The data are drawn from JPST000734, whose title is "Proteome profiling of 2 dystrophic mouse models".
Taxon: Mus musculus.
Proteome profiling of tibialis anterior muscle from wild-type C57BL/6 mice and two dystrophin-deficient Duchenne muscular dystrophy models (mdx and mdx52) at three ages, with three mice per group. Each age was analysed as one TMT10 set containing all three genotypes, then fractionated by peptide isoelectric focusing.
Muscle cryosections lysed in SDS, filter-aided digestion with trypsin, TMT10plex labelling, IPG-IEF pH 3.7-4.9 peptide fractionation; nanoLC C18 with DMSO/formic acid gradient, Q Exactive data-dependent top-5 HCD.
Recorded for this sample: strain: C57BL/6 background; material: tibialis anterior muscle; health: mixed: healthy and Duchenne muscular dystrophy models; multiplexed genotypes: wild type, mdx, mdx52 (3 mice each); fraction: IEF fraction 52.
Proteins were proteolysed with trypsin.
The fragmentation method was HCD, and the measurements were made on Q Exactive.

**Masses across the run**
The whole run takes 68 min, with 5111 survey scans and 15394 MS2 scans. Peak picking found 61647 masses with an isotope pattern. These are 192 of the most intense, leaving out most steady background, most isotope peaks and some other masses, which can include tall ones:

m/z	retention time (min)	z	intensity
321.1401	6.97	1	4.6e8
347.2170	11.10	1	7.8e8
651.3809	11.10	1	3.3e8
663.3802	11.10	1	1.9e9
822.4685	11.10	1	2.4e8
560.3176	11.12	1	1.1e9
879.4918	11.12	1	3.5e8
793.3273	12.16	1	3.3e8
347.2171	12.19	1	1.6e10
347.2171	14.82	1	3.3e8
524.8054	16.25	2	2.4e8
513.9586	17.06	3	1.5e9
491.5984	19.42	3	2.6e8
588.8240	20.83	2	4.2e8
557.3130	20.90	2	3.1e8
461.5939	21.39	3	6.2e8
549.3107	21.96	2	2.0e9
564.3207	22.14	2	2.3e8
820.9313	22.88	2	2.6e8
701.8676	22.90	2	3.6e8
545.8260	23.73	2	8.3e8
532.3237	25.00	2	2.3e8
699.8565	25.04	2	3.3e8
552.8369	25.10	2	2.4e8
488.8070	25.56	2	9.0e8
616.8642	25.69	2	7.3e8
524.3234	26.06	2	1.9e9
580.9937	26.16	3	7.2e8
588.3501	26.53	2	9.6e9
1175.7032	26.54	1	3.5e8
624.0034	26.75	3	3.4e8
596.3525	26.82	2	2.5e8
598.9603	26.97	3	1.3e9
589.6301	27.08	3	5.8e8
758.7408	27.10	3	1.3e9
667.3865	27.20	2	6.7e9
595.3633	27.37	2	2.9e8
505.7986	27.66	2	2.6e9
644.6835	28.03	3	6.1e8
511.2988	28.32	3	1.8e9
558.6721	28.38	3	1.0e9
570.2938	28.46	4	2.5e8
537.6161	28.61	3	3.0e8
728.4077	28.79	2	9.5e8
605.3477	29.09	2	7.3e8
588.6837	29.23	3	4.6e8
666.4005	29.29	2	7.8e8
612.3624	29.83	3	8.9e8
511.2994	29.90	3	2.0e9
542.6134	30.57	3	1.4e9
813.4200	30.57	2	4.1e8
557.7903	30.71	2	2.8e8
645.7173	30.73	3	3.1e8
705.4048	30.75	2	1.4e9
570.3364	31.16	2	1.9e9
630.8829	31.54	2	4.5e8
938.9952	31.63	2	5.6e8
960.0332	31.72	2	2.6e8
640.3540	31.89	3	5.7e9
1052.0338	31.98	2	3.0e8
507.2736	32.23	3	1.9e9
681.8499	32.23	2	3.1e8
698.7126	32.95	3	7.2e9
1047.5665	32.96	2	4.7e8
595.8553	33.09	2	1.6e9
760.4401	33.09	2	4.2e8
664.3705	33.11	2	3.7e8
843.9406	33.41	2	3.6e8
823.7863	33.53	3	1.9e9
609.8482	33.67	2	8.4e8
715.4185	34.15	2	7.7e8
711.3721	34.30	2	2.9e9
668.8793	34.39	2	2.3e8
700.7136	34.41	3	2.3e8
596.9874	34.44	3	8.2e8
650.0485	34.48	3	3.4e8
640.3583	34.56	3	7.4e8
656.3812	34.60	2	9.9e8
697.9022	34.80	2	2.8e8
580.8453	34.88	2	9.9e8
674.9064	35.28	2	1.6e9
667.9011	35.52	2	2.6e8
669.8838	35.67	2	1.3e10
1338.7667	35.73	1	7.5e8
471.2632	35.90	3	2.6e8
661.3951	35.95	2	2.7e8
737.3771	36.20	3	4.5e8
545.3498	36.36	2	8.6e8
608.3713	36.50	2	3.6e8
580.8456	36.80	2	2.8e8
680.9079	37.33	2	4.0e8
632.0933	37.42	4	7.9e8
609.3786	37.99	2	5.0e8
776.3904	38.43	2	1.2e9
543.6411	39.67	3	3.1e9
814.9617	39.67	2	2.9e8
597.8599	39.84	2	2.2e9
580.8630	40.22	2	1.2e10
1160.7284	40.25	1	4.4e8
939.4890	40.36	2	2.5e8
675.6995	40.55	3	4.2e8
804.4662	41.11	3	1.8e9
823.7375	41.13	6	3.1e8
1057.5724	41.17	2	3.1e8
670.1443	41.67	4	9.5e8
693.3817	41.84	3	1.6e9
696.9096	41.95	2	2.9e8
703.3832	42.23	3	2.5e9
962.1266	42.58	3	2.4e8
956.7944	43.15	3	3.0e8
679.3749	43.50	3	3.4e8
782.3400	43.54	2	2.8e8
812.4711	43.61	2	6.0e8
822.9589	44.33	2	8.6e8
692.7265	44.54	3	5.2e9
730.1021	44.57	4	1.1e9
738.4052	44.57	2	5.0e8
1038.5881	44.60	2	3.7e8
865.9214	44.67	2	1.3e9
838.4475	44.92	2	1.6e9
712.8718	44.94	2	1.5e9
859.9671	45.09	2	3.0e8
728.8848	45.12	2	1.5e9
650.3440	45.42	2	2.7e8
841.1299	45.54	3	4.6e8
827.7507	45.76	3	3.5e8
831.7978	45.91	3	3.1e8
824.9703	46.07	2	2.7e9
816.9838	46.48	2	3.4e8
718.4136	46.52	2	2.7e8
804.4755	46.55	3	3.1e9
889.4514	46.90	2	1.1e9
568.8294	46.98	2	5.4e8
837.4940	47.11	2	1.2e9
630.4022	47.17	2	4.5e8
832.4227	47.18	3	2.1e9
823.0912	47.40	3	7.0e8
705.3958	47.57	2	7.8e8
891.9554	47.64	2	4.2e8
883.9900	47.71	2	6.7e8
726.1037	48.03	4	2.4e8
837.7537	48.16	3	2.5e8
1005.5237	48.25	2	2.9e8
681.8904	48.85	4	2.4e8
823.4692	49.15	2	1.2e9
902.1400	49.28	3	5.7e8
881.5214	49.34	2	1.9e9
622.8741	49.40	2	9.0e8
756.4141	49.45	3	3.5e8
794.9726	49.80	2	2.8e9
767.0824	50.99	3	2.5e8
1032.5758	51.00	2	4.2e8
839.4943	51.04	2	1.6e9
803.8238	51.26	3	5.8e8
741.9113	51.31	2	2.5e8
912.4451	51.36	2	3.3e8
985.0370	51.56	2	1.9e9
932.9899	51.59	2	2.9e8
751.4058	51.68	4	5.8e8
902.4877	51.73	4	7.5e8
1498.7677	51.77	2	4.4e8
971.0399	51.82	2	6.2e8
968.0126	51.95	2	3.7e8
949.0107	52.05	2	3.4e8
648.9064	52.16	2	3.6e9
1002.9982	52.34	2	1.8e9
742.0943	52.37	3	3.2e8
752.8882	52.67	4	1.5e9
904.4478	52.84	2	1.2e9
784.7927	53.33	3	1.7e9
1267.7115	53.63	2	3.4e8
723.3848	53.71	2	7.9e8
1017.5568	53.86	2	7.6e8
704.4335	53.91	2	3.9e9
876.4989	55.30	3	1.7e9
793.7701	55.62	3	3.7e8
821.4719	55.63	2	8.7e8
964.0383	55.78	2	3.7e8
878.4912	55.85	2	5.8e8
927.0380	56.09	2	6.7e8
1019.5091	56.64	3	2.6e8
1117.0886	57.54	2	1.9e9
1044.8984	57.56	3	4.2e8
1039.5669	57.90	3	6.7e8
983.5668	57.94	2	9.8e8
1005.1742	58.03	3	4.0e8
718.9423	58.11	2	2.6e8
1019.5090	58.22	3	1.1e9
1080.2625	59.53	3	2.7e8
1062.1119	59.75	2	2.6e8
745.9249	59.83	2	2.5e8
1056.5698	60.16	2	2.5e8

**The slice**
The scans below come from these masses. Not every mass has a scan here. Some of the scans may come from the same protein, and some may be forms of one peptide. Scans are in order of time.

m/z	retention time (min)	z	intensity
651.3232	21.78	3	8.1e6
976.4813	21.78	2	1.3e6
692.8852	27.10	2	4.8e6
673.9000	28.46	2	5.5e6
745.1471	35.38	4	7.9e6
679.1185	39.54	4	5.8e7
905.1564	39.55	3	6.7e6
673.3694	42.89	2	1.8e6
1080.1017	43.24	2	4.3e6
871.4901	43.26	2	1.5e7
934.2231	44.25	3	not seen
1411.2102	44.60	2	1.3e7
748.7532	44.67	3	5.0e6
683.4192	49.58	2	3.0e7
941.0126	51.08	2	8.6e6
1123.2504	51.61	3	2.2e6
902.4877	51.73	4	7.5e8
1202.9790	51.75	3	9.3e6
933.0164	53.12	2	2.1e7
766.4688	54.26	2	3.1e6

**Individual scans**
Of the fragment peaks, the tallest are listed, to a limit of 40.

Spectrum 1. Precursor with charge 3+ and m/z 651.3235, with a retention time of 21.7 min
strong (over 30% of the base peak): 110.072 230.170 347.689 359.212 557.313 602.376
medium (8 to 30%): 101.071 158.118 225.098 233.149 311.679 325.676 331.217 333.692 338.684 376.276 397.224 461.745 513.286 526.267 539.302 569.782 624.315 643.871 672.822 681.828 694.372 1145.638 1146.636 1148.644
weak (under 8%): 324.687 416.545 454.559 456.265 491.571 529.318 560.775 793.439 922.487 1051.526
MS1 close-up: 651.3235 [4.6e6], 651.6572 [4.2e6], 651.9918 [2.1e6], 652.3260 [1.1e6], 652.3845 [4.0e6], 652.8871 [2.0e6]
Matched peaks: 101.071 = immonium Q, 110.072 = immonium H, 225.098 = int. SH, 230.170 = intact tag, 233.149 = y2+, 331.217 = a1+, 338.684 = b4-H2O++, 347.689 = b4++, 359.212 = b1+, 397.224 = b5++, 456.265 = b2+, 461.745 = b6++, 526.267 = b7++, 529.318 = a3+, 539.302 = b3-H2O+, 557.313 = b3+, 560.775 = b8-H2O++, 569.782 = b8++, 672.822 = b10-H2O++, 681.828 = b10++, 694.372 = b4+, 793.439 = b5+, 922.487 = b6+, 1051.526 = b7+
Ranking:
- (tmt)-EPTHVEESHSQQTTL (confidence 99%)

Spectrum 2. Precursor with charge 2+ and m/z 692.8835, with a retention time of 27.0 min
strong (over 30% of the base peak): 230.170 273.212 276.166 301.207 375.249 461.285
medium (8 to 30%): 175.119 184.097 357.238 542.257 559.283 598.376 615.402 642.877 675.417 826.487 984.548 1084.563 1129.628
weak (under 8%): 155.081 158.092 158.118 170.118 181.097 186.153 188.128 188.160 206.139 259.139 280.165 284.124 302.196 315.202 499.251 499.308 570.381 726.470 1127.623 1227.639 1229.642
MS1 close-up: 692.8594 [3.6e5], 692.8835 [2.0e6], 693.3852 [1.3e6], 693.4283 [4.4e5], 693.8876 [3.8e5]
Matched peaks: 158.092 = y1-NH3+, 175.119 = y1+, 230.170 = intact tag, 259.139 = y2-NH3+, 273.212 = a1+, 276.166 = y2+, 284.124 = int. PGE, 301.207 = b1+, 499.308 = b3+, 542.257 = y5-NH3+, 559.283 = y5+, 570.381 = a4+, 598.376 = b4+, 826.487 = b5+, 1084.563 = y9+
Ranking:
- (tmt)-APTVK(succ)PGETR (confidence 90%)

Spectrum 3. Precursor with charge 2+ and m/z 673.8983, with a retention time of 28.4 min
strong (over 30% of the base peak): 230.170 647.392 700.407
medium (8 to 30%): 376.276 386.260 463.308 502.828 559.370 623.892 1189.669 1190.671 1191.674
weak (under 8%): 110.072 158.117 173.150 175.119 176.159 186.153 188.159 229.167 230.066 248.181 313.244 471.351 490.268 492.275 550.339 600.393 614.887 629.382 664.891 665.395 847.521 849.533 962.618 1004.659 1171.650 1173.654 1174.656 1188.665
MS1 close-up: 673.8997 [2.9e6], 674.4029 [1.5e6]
Matched peaks: 230.170 = intact tag, 376.276 = y1+, 463.308 = y2+, 550.339 = y3+, 629.382 = y4-H2O+, 647.392 = y4+, 664.891 = prec-H2O++, 665.395 = prec-H2O++ isotope, 700.407 = b3+
Ranking:
- (tmt)-EIK(succ)PSSK(tmt) (confidence 85%)

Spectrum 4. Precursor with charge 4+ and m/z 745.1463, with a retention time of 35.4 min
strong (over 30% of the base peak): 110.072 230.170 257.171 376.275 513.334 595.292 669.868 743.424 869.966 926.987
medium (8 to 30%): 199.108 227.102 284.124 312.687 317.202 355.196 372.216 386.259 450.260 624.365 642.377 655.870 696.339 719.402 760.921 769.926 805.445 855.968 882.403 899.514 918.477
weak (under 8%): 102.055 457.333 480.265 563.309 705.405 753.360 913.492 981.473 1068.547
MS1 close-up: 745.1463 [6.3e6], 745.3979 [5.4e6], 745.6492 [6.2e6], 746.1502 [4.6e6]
Matched peaks: 102.055 = immonium E, 110.072 = immonium H, 199.108 = int. PE-CO, 227.102 = int. PE, 230.170 = intact tag, 257.171 = y2++, 284.124 = int. PEG, 312.687 = y3-H2O++, 317.202 = b1+, 372.216 = y4++, 376.275 = y1+, 450.260 = y6++, 457.333 = int. VK(tmt), 480.265 = b2+, 513.334 = y2+, 563.309 = y8++, 595.292 = b3+, 624.365 = y3-H2O+, 642.377 = y3+, 669.868 = b8++, 696.339 = b4+, 719.402 = b9++, 743.424 = y4+, 753.360 = b5+, 760.921 = b10-H2O++, 769.926 = b10++, 805.445 = b11++, 869.966 = b12++, 882.403 = b6+, 899.514 = y6+, 918.477 = b13-NH3++, 926.987 = b13++, 981.473 = b7+, 1068.547 = b16++
Ranking:
- (tmt)-SYDTGEVK(tmt)VTAENPEGVTEHK(tmt) (confidence 99%)

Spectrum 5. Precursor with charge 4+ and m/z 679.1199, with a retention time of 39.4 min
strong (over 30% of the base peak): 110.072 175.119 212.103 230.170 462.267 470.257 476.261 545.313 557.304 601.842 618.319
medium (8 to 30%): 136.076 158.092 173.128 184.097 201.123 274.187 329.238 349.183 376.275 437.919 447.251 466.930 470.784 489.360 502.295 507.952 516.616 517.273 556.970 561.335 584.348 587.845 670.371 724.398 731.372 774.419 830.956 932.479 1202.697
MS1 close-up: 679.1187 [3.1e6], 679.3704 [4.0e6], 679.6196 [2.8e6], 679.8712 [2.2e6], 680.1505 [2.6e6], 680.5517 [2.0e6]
Matched peaks: 110.072 = immonium H, 158.092 = y1-NH3+, 173.128 = int. SL-CO, 175.119 = y1+, 201.123 = int. SL, 230.170 = intact tag, 329.238 = b1+, 447.251 = b8+++, 476.261 = b9+++, 517.273 = y4+, 545.313 = b3+, 556.970 = b11+++, 557.304 = b11+++ isotope, 601.842 = b7++, 618.319 = y5+, 670.371 = b8++, 724.398 = int. DNK(tmt)H, 731.372 = b5+, 932.479 = y8+
Ranking:
- (tmt)-VTDADNK(tmt)HSLELSNLTVQDR (confidence 99%)

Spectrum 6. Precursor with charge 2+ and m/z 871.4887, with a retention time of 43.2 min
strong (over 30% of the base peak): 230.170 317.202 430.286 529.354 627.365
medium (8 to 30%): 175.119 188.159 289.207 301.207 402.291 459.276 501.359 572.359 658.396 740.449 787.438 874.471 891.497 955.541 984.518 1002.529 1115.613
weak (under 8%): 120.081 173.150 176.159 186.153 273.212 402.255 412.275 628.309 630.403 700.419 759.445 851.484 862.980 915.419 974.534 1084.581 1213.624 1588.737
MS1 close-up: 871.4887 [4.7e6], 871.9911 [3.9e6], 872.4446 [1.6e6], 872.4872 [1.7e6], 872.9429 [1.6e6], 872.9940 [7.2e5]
Matched peaks: 230.170 = intact tag, 289.207 = a1+, 317.202 = b1+, 402.291 = a2+, 412.275 = b2-H2O+, 430.286 = b2+, 501.359 = a3+, 529.354 = b3+, 627.365 = y4+, 630.403 = a4+, 658.396 = b4+, 740.449 = y5+, 759.445 = a5+, 787.438 = b5+, 851.484 = y6-NH3+, 862.980 = prec-NH3++, 874.471 = b6+, 955.541 = y7+, 974.534 = a7+, 984.518 = b7-H2O+, 1002.529 = b7+, 1084.581 = y8+, 1115.613 = b8+, 1213.624 = y9+
Ranking:
- (tmt)-SLVEESQLPD(-h2o)GK(tmt) (confidence 85%)

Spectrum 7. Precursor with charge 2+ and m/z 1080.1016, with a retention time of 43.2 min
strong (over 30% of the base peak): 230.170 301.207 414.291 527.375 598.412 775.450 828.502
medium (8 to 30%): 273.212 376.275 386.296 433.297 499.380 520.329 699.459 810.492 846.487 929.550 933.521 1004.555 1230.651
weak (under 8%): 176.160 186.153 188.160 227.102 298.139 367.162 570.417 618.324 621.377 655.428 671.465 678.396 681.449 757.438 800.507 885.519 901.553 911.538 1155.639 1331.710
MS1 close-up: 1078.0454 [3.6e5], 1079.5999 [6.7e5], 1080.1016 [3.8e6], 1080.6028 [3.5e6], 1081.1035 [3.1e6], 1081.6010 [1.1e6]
Matched peaks: 227.102 = int. PE, 230.170 = intact tag, 273.212 = a1+, 298.139 = int. PEA, 301.207 = b1+, 376.275 = y1+, 386.296 = a2+, 414.291 = b2+, 433.297 = y2+, 499.380 = a3+, 520.329 = y3+, 527.375 = b3+, 570.417 = a4+, 598.412 = b4+, 621.377 = y4+, 671.465 = a5+, 678.396 = y5+, 681.449 = b5-H2O+, 699.459 = b5+, 757.438 = y6-H2O+, 775.450 = y6+, 800.507 = a6+, 810.492 = b6-H2O+, 828.502 = b6+, 846.487 = y7+, 901.553 = a7+, 911.538 = b7-H2O+, 929.550 = b7+, 933.521 = y8+, 1004.555 = y9+, 1155.639 = b9+, 1230.651 = y11+, 1331.710 = y12+
Ranking:
- (tmt)-ALLATETPEASAPGTSGK(tmt) (confidence 99%)

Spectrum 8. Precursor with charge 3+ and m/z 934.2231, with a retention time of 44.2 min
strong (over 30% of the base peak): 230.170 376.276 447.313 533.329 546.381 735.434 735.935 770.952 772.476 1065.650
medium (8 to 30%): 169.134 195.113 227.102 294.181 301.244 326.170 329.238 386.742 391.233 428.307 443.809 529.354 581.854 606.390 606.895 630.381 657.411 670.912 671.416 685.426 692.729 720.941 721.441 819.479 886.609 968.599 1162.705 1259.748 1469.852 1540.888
Matched peaks: 195.113 = int. PP, 227.102 = int. PE, 230.170 = intact tag, 294.181 = int. PPV, 301.244 = a1+, 326.170 = int. PK(succ), 329.238 = b1+, 376.276 = y1+, 386.742 = y5++, 391.233 = int. PPPV, 428.307 = b2+, 443.809 = b4++, 447.313 = y2+, 529.354 = b3+, 533.329 = y8++, 546.381 = y3+, 581.854 = y9++, 606.390 = b6++, 606.895 = b6++ isotope, 630.381 = y10++, 657.411 = y4-H2O+, 670.912 = b7++, 671.416 = b7++ isotope, 735.434 = b8++, 735.935 = b8++ isotope, 770.952 = b9++, 772.476 = y5+, 819.479 = b10++, 886.609 = b4+, 968.599 = y7+, 1065.650 = y8+, 1162.705 = y9+, 1259.748 = y10+, 1469.852 = b8+, 1540.888 = b9+
Ranking:
- (tmt)-VVTK(tmt)PK(succ)EEAPPPPVPEVAK(tmt) selected as M+1 (confidence 90%)

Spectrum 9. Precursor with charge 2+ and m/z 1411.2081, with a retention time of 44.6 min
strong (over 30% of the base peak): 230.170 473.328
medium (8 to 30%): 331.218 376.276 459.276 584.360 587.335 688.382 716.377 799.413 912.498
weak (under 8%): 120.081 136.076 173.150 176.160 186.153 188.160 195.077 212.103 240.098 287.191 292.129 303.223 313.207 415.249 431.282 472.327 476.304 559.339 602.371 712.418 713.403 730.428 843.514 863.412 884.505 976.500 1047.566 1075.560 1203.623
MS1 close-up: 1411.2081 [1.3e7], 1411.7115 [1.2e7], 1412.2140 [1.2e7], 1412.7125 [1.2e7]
Matched peaks: 120.081 = immonium F, 136.076 = immonium Y, 230.170 = intact tag, 292.129 = int. YQ, 303.223 = a1+, 331.218 = b1+, 376.276 = y1+, 431.282 = a2+, 459.276 = b2+, 473.328 = y2+, 559.339 = a3+, 584.360 = y3-H2O+, 587.335 = b3+, 602.371 = y3+, 688.382 = a4+, 712.418 = y4-H2O+, 713.403 = y4-NH3+, 716.377 = b4+, 730.428 = y4+, 799.413 = b5-CH4SO+, 843.514 = y5+, 863.412 = b5+, 912.498 = b6-CH4SO+, 976.500 = b6+, 1075.560 = b7-CH4SO+, 1203.623 = b8-CH4SO+
Ranking:
- (tmt)-TQQEM(ox)LYQTQM(ox)STFIQEPK(tmt) (confidence 99%)

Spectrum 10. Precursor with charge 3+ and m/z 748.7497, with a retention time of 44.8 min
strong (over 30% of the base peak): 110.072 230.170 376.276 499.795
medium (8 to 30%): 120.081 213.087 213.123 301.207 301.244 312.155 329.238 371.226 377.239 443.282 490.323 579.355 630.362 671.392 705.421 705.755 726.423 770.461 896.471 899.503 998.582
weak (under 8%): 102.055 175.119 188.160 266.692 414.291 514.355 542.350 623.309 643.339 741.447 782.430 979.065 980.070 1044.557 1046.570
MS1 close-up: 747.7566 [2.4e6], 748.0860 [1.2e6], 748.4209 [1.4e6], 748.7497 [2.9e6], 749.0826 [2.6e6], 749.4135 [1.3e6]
Matched peaks: 102.055 = immonium E, 120.081 = immonium F, 230.170 = intact tag, 266.692 = y2++, 301.244 = a1+, 329.238 = b1+, 371.226 = y4-NH3++, 376.276 = y1+, 443.282 = b2+, 499.795 = y6++, 514.355 = a3+, 542.350 = b3+, 671.392 = b4+, 741.447 = y4-NH3+, 770.461 = b5+, 899.503 = b6+, 998.582 = y6+, 1046.570 = b7+
Ranking:
- (tmt)-VNVEVEFAEPE(me)PERK(tmt) (confidence 70%)
- (tmt)-VNVEVEFAEPEPE(me)RK(tmt) (confidence 20%)
Same sequence; the site is what is uncertain.

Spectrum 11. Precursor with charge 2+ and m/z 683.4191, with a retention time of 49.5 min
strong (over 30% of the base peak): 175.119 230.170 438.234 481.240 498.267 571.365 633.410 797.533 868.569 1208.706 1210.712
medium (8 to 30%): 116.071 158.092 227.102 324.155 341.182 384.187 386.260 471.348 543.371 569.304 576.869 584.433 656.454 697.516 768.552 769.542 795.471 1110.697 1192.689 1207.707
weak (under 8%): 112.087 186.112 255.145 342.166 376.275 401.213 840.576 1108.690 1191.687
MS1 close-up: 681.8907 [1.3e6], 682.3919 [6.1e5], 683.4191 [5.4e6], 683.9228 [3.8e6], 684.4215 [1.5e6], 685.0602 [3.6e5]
Matched peaks: 112.087 = immonium R-NH3, 158.092 = y1-NH3+, 175.119 = y1+, 227.102 = int. PE, 230.170 = intact tag, 324.155 = int. PPE, 384.187 = y3-NH3+, 401.213 = y3+, 481.240 = y4-NH3+, 498.267 = y4+, 543.371 = a2+, 569.304 = y5+, 571.365 = b2+, 656.454 = a3+, 769.542 = a4+, 795.471 = y7+, 797.533 = b4+, 840.576 = a5+, 868.569 = b5+
Ranking:
- (tmt)-IK(succ)IIAPPER (confidence 90%)

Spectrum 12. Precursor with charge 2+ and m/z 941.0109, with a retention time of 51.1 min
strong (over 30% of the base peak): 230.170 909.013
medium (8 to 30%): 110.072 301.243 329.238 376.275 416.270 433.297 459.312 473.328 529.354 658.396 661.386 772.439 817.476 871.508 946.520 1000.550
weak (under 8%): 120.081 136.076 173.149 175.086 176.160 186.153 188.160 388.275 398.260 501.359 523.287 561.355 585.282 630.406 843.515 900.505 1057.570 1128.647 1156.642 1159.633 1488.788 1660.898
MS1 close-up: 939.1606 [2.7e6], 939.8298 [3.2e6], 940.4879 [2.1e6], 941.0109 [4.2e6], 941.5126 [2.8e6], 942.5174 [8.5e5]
Matched peaks: 230.170 = intact tag, 301.243 = a1+, 329.238 = b1+, 376.275 = y1+, 388.275 = a2+, 398.260 = b2-H2O+, 416.270 = b2+, 459.312 = y2-CH4SO+, 501.359 = a3+, 529.354 = b3+, 630.406 = a4+, 658.396 = b4+, 661.386 = y3-CH4SO+, 772.439 = b5+, 817.476 = y5-CH4SO+, 843.515 = a6+, 871.508 = b6+, 909.013 = prec-CH4SO++, 946.520 = y6-CH4SO+, 1000.550 = b7+, 1057.570 = b8+, 1128.647 = a9+, 1156.642 = b9+, 1159.633 = y8-CH4SO+, 1488.788 = y11-CH4SO+
Ranking:
- (tmt)-VSLENVEGVW(ox)M(ox)K(tmt) (confidence 90%)

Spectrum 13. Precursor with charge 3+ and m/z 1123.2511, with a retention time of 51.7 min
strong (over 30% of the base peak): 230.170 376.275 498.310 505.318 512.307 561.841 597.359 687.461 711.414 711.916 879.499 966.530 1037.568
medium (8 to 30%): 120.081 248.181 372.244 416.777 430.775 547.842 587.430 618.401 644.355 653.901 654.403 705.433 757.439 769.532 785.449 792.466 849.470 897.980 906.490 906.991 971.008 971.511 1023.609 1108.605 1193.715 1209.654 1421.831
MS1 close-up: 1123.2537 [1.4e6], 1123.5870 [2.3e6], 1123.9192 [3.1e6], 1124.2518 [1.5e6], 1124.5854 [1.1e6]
Matched peaks: 120.081 = immonium F, 230.170 = intact tag, 376.275 = y1+, 430.775 = b3++, 505.318 = y2+, 512.307 = b4++, 561.841 = b5++, 587.430 = b1+, 597.359 = b6++, 618.401 = y3+, 653.901 = b7++, 654.403 = b7++ isotope, 705.433 = y4+, 711.414 = b8++, 711.916 = b8++ isotope, 792.466 = y5+, 849.470 = b10++, 879.499 = y6+, 897.980 = b11-NH3++, 906.490 = b11++, 906.991 = b11++ isotope, 966.530 = y7+, 971.008 = b12++, 971.511 = b12++ isotope, 1023.609 = b4+, 1037.568 = y8+, 1108.605 = y9+, 1193.715 = b6+, 1209.654 = y10+, 1421.831 = b8+
Ranking:
- (tmt)-K(tmt)LC(cam)YVALDFENEM(ox)ATAASSSSLEK(tmt) (confidence 99%)

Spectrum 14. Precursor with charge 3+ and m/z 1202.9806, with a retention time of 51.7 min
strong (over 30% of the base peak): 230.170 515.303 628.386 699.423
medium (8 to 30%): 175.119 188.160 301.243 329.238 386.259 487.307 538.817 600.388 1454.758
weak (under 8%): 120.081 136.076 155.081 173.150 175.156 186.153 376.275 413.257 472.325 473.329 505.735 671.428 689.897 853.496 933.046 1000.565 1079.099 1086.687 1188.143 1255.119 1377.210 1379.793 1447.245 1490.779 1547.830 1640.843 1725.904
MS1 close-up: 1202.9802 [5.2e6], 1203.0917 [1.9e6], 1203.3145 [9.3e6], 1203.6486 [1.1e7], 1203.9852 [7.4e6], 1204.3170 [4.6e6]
Matched peaks: 120.081 = immonium F, 136.076 = immonium Y, 155.081 = int. PG, 175.119 = y1+, 230.170 = intact tag, 301.243 = a1+, 329.238 = b1+, 386.259 = b2+, 472.325 = y4+, 487.307 = a3+, 515.303 = b3+, 600.388 = y5+, 628.386 = b4+, 671.428 = a5+, 689.897 = y9++, 699.423 = b5+, 853.496 = b7+, 933.046 = y11++, 1000.565 = b8+, 1079.099 = y13++, 1086.687 = y7+, 1454.758 = y20++
Ranking:
- (tmt)-VGEIAPGFAYSEYEK(tmt)EYEK(tmt)EQALIR (confidence 99%)

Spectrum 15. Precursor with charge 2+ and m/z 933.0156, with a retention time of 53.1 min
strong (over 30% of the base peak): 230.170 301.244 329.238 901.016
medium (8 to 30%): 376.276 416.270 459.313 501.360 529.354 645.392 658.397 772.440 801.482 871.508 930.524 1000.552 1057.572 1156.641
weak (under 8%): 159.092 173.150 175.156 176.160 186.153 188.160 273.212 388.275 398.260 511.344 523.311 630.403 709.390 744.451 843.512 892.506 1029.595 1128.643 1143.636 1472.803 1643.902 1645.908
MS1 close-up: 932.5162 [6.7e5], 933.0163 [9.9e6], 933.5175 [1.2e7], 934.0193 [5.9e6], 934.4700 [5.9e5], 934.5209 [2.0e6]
Compared with scan 12, this peptide measures about 15.99 Da lighter. Recurring here: scan 12's b3+, b4+, b5+, b6+, b7+, b8+, b9+ and y1+.
Matched peaks: 159.092 = immonium W, 230.170 = intact tag, 301.244 = a1+, 329.238 = b1+, 376.276 = y1+, 388.275 = a2+, 398.260 = b2-H2O+, 416.270 = b2+, 459.313 = y2-CH4SO+, 501.360 = a3+, 511.344 = b3-H2O+, 523.311 = y2+, 529.354 = b3+, 630.403 = a4+, 645.392 = y3-CH4SO+, 658.397 = b4+, 709.390 = y3+, 772.440 = b5+, 801.482 = y5-CH4SO+, 843.512 = a6+, 871.508 = b6+, 901.016 = prec-CH4SO++, 930.524 = y6-CH4SO+, 1000.552 = b7+, 1029.595 = y7-CH4SO+, 1057.572 = b8+, 1128.643 = a9+, 1143.636 = y8-CH4SO+, 1156.641 = b9+, 1472.803 = y11-CH4SO+
Ranking:
- (tmt)-VSLENVEGVWM(ox)K(tmt) (confidence 99%)

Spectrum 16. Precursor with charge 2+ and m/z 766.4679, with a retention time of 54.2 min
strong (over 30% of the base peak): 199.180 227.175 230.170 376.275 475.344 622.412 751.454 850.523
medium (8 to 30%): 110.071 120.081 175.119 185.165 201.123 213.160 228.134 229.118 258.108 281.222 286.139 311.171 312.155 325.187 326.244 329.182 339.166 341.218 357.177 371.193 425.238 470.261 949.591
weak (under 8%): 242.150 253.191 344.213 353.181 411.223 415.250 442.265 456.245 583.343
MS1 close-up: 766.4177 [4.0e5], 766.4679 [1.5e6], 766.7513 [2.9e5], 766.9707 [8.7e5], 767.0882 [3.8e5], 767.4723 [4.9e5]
Matched peaks: 120.081 = immonium F, 185.165 = int. IV-CO, 199.180 = a2+, 201.123 = int. VE-CO, 213.160 = int. IV, 227.175 = b2+, 228.134 = int. GAV, 229.118 = int. VE, 230.170 = intact tag, 258.108 = int. EGA, 286.139 = int. VEG, 326.244 = b3+, 357.177 = int. VEGA, 376.275 = y1+, 475.344 = y2+, 583.343 = b6+, 622.412 = y3+, 751.454 = y4+, 850.523 = y5+, 949.591 = y6+
Ranking:
- LIVEGAVVEFVK(tmt) (confidence 99%)

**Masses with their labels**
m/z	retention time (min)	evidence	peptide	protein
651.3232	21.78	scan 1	(tmt)-EPTHVEESHSQQTTL	Ttn
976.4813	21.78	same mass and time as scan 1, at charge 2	(tmt)-EPTHVEESHSQQTTL	Ttn
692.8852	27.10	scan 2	(tmt)-APTVK(succ)PGETR	Ttn
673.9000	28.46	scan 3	(tmt)-EIK(succ)PSSK(tmt)	Ttn (or a close relative)
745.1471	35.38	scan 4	(tmt)-SYDTGEVK(tmt)VTAENPEGVTEHK(tmt)	Ttn
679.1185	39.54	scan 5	(tmt)-VTDADNK(tmt)HSLELSNLTVQDR	Ttn
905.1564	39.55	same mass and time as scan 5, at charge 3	(tmt)-VTDADNK(tmt)HSLELSNLTVQDR	Ttn
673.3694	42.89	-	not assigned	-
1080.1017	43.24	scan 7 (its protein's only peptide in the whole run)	(tmt)-ALLATETPEASAPGTSGK(tmt)	Rsl1d1 (rests on one peptide)
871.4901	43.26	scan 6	(tmt)-SLVEESQLPD(-h2o)GK(tmt)	Ttn
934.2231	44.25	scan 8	(tmt)-VVTK(tmt)PK(succ)EEAPPPPVPEVAK(tmt) selected as M+1	a variant or close relative of Ttn
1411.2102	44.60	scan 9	(tmt)-TQQEM(ox)LYQTQM(ox)STFIQEPK(tmt)	Ttn
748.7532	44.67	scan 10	(tmt)-VNVEVEFAEPE(me)PERK(tmt) (site uncertain)	Ttn
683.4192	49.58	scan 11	(tmt)-IK(succ)IIAPPER	Acta1 (or a close relative)
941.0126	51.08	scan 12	(tmt)-VSLENVEGVW(ox)M(ox)K(tmt)	Ttn
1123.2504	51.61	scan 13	(tmt)-K(tmt)LC(cam)YVALDFENEM(ox)ATAASSSSLEK(tmt)	Acta1 (or a close relative)
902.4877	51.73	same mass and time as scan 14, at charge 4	(tmt)-VGEIAPGFAYSEYEK(tmt)EYEK(tmt)EQALIR	Ttn
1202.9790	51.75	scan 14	(tmt)-VGEIAPGFAYSEYEK(tmt)EYEK(tmt)EQALIR	Ttn
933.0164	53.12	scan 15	(tmt)-VSLENVEGVWM(ox)K(tmt)	Ttn
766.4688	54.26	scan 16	LIVEGAVVEFVK(tmt)	Ttn

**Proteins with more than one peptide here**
- Scans 1, 2, 3, 4, 5, 6, 8, 9, 10, 12, 14, 15 and 16: 12 peptides of Titin (Ttn, A2ASS6) or of its close relatives.
- Scans 11 and 13: 2 peptides of Actin, alpha skeletal muscle (Acta1, P68134). These scans cover residues 217-240 and 329-337 of its 377 residues. Each could also come from a close relative.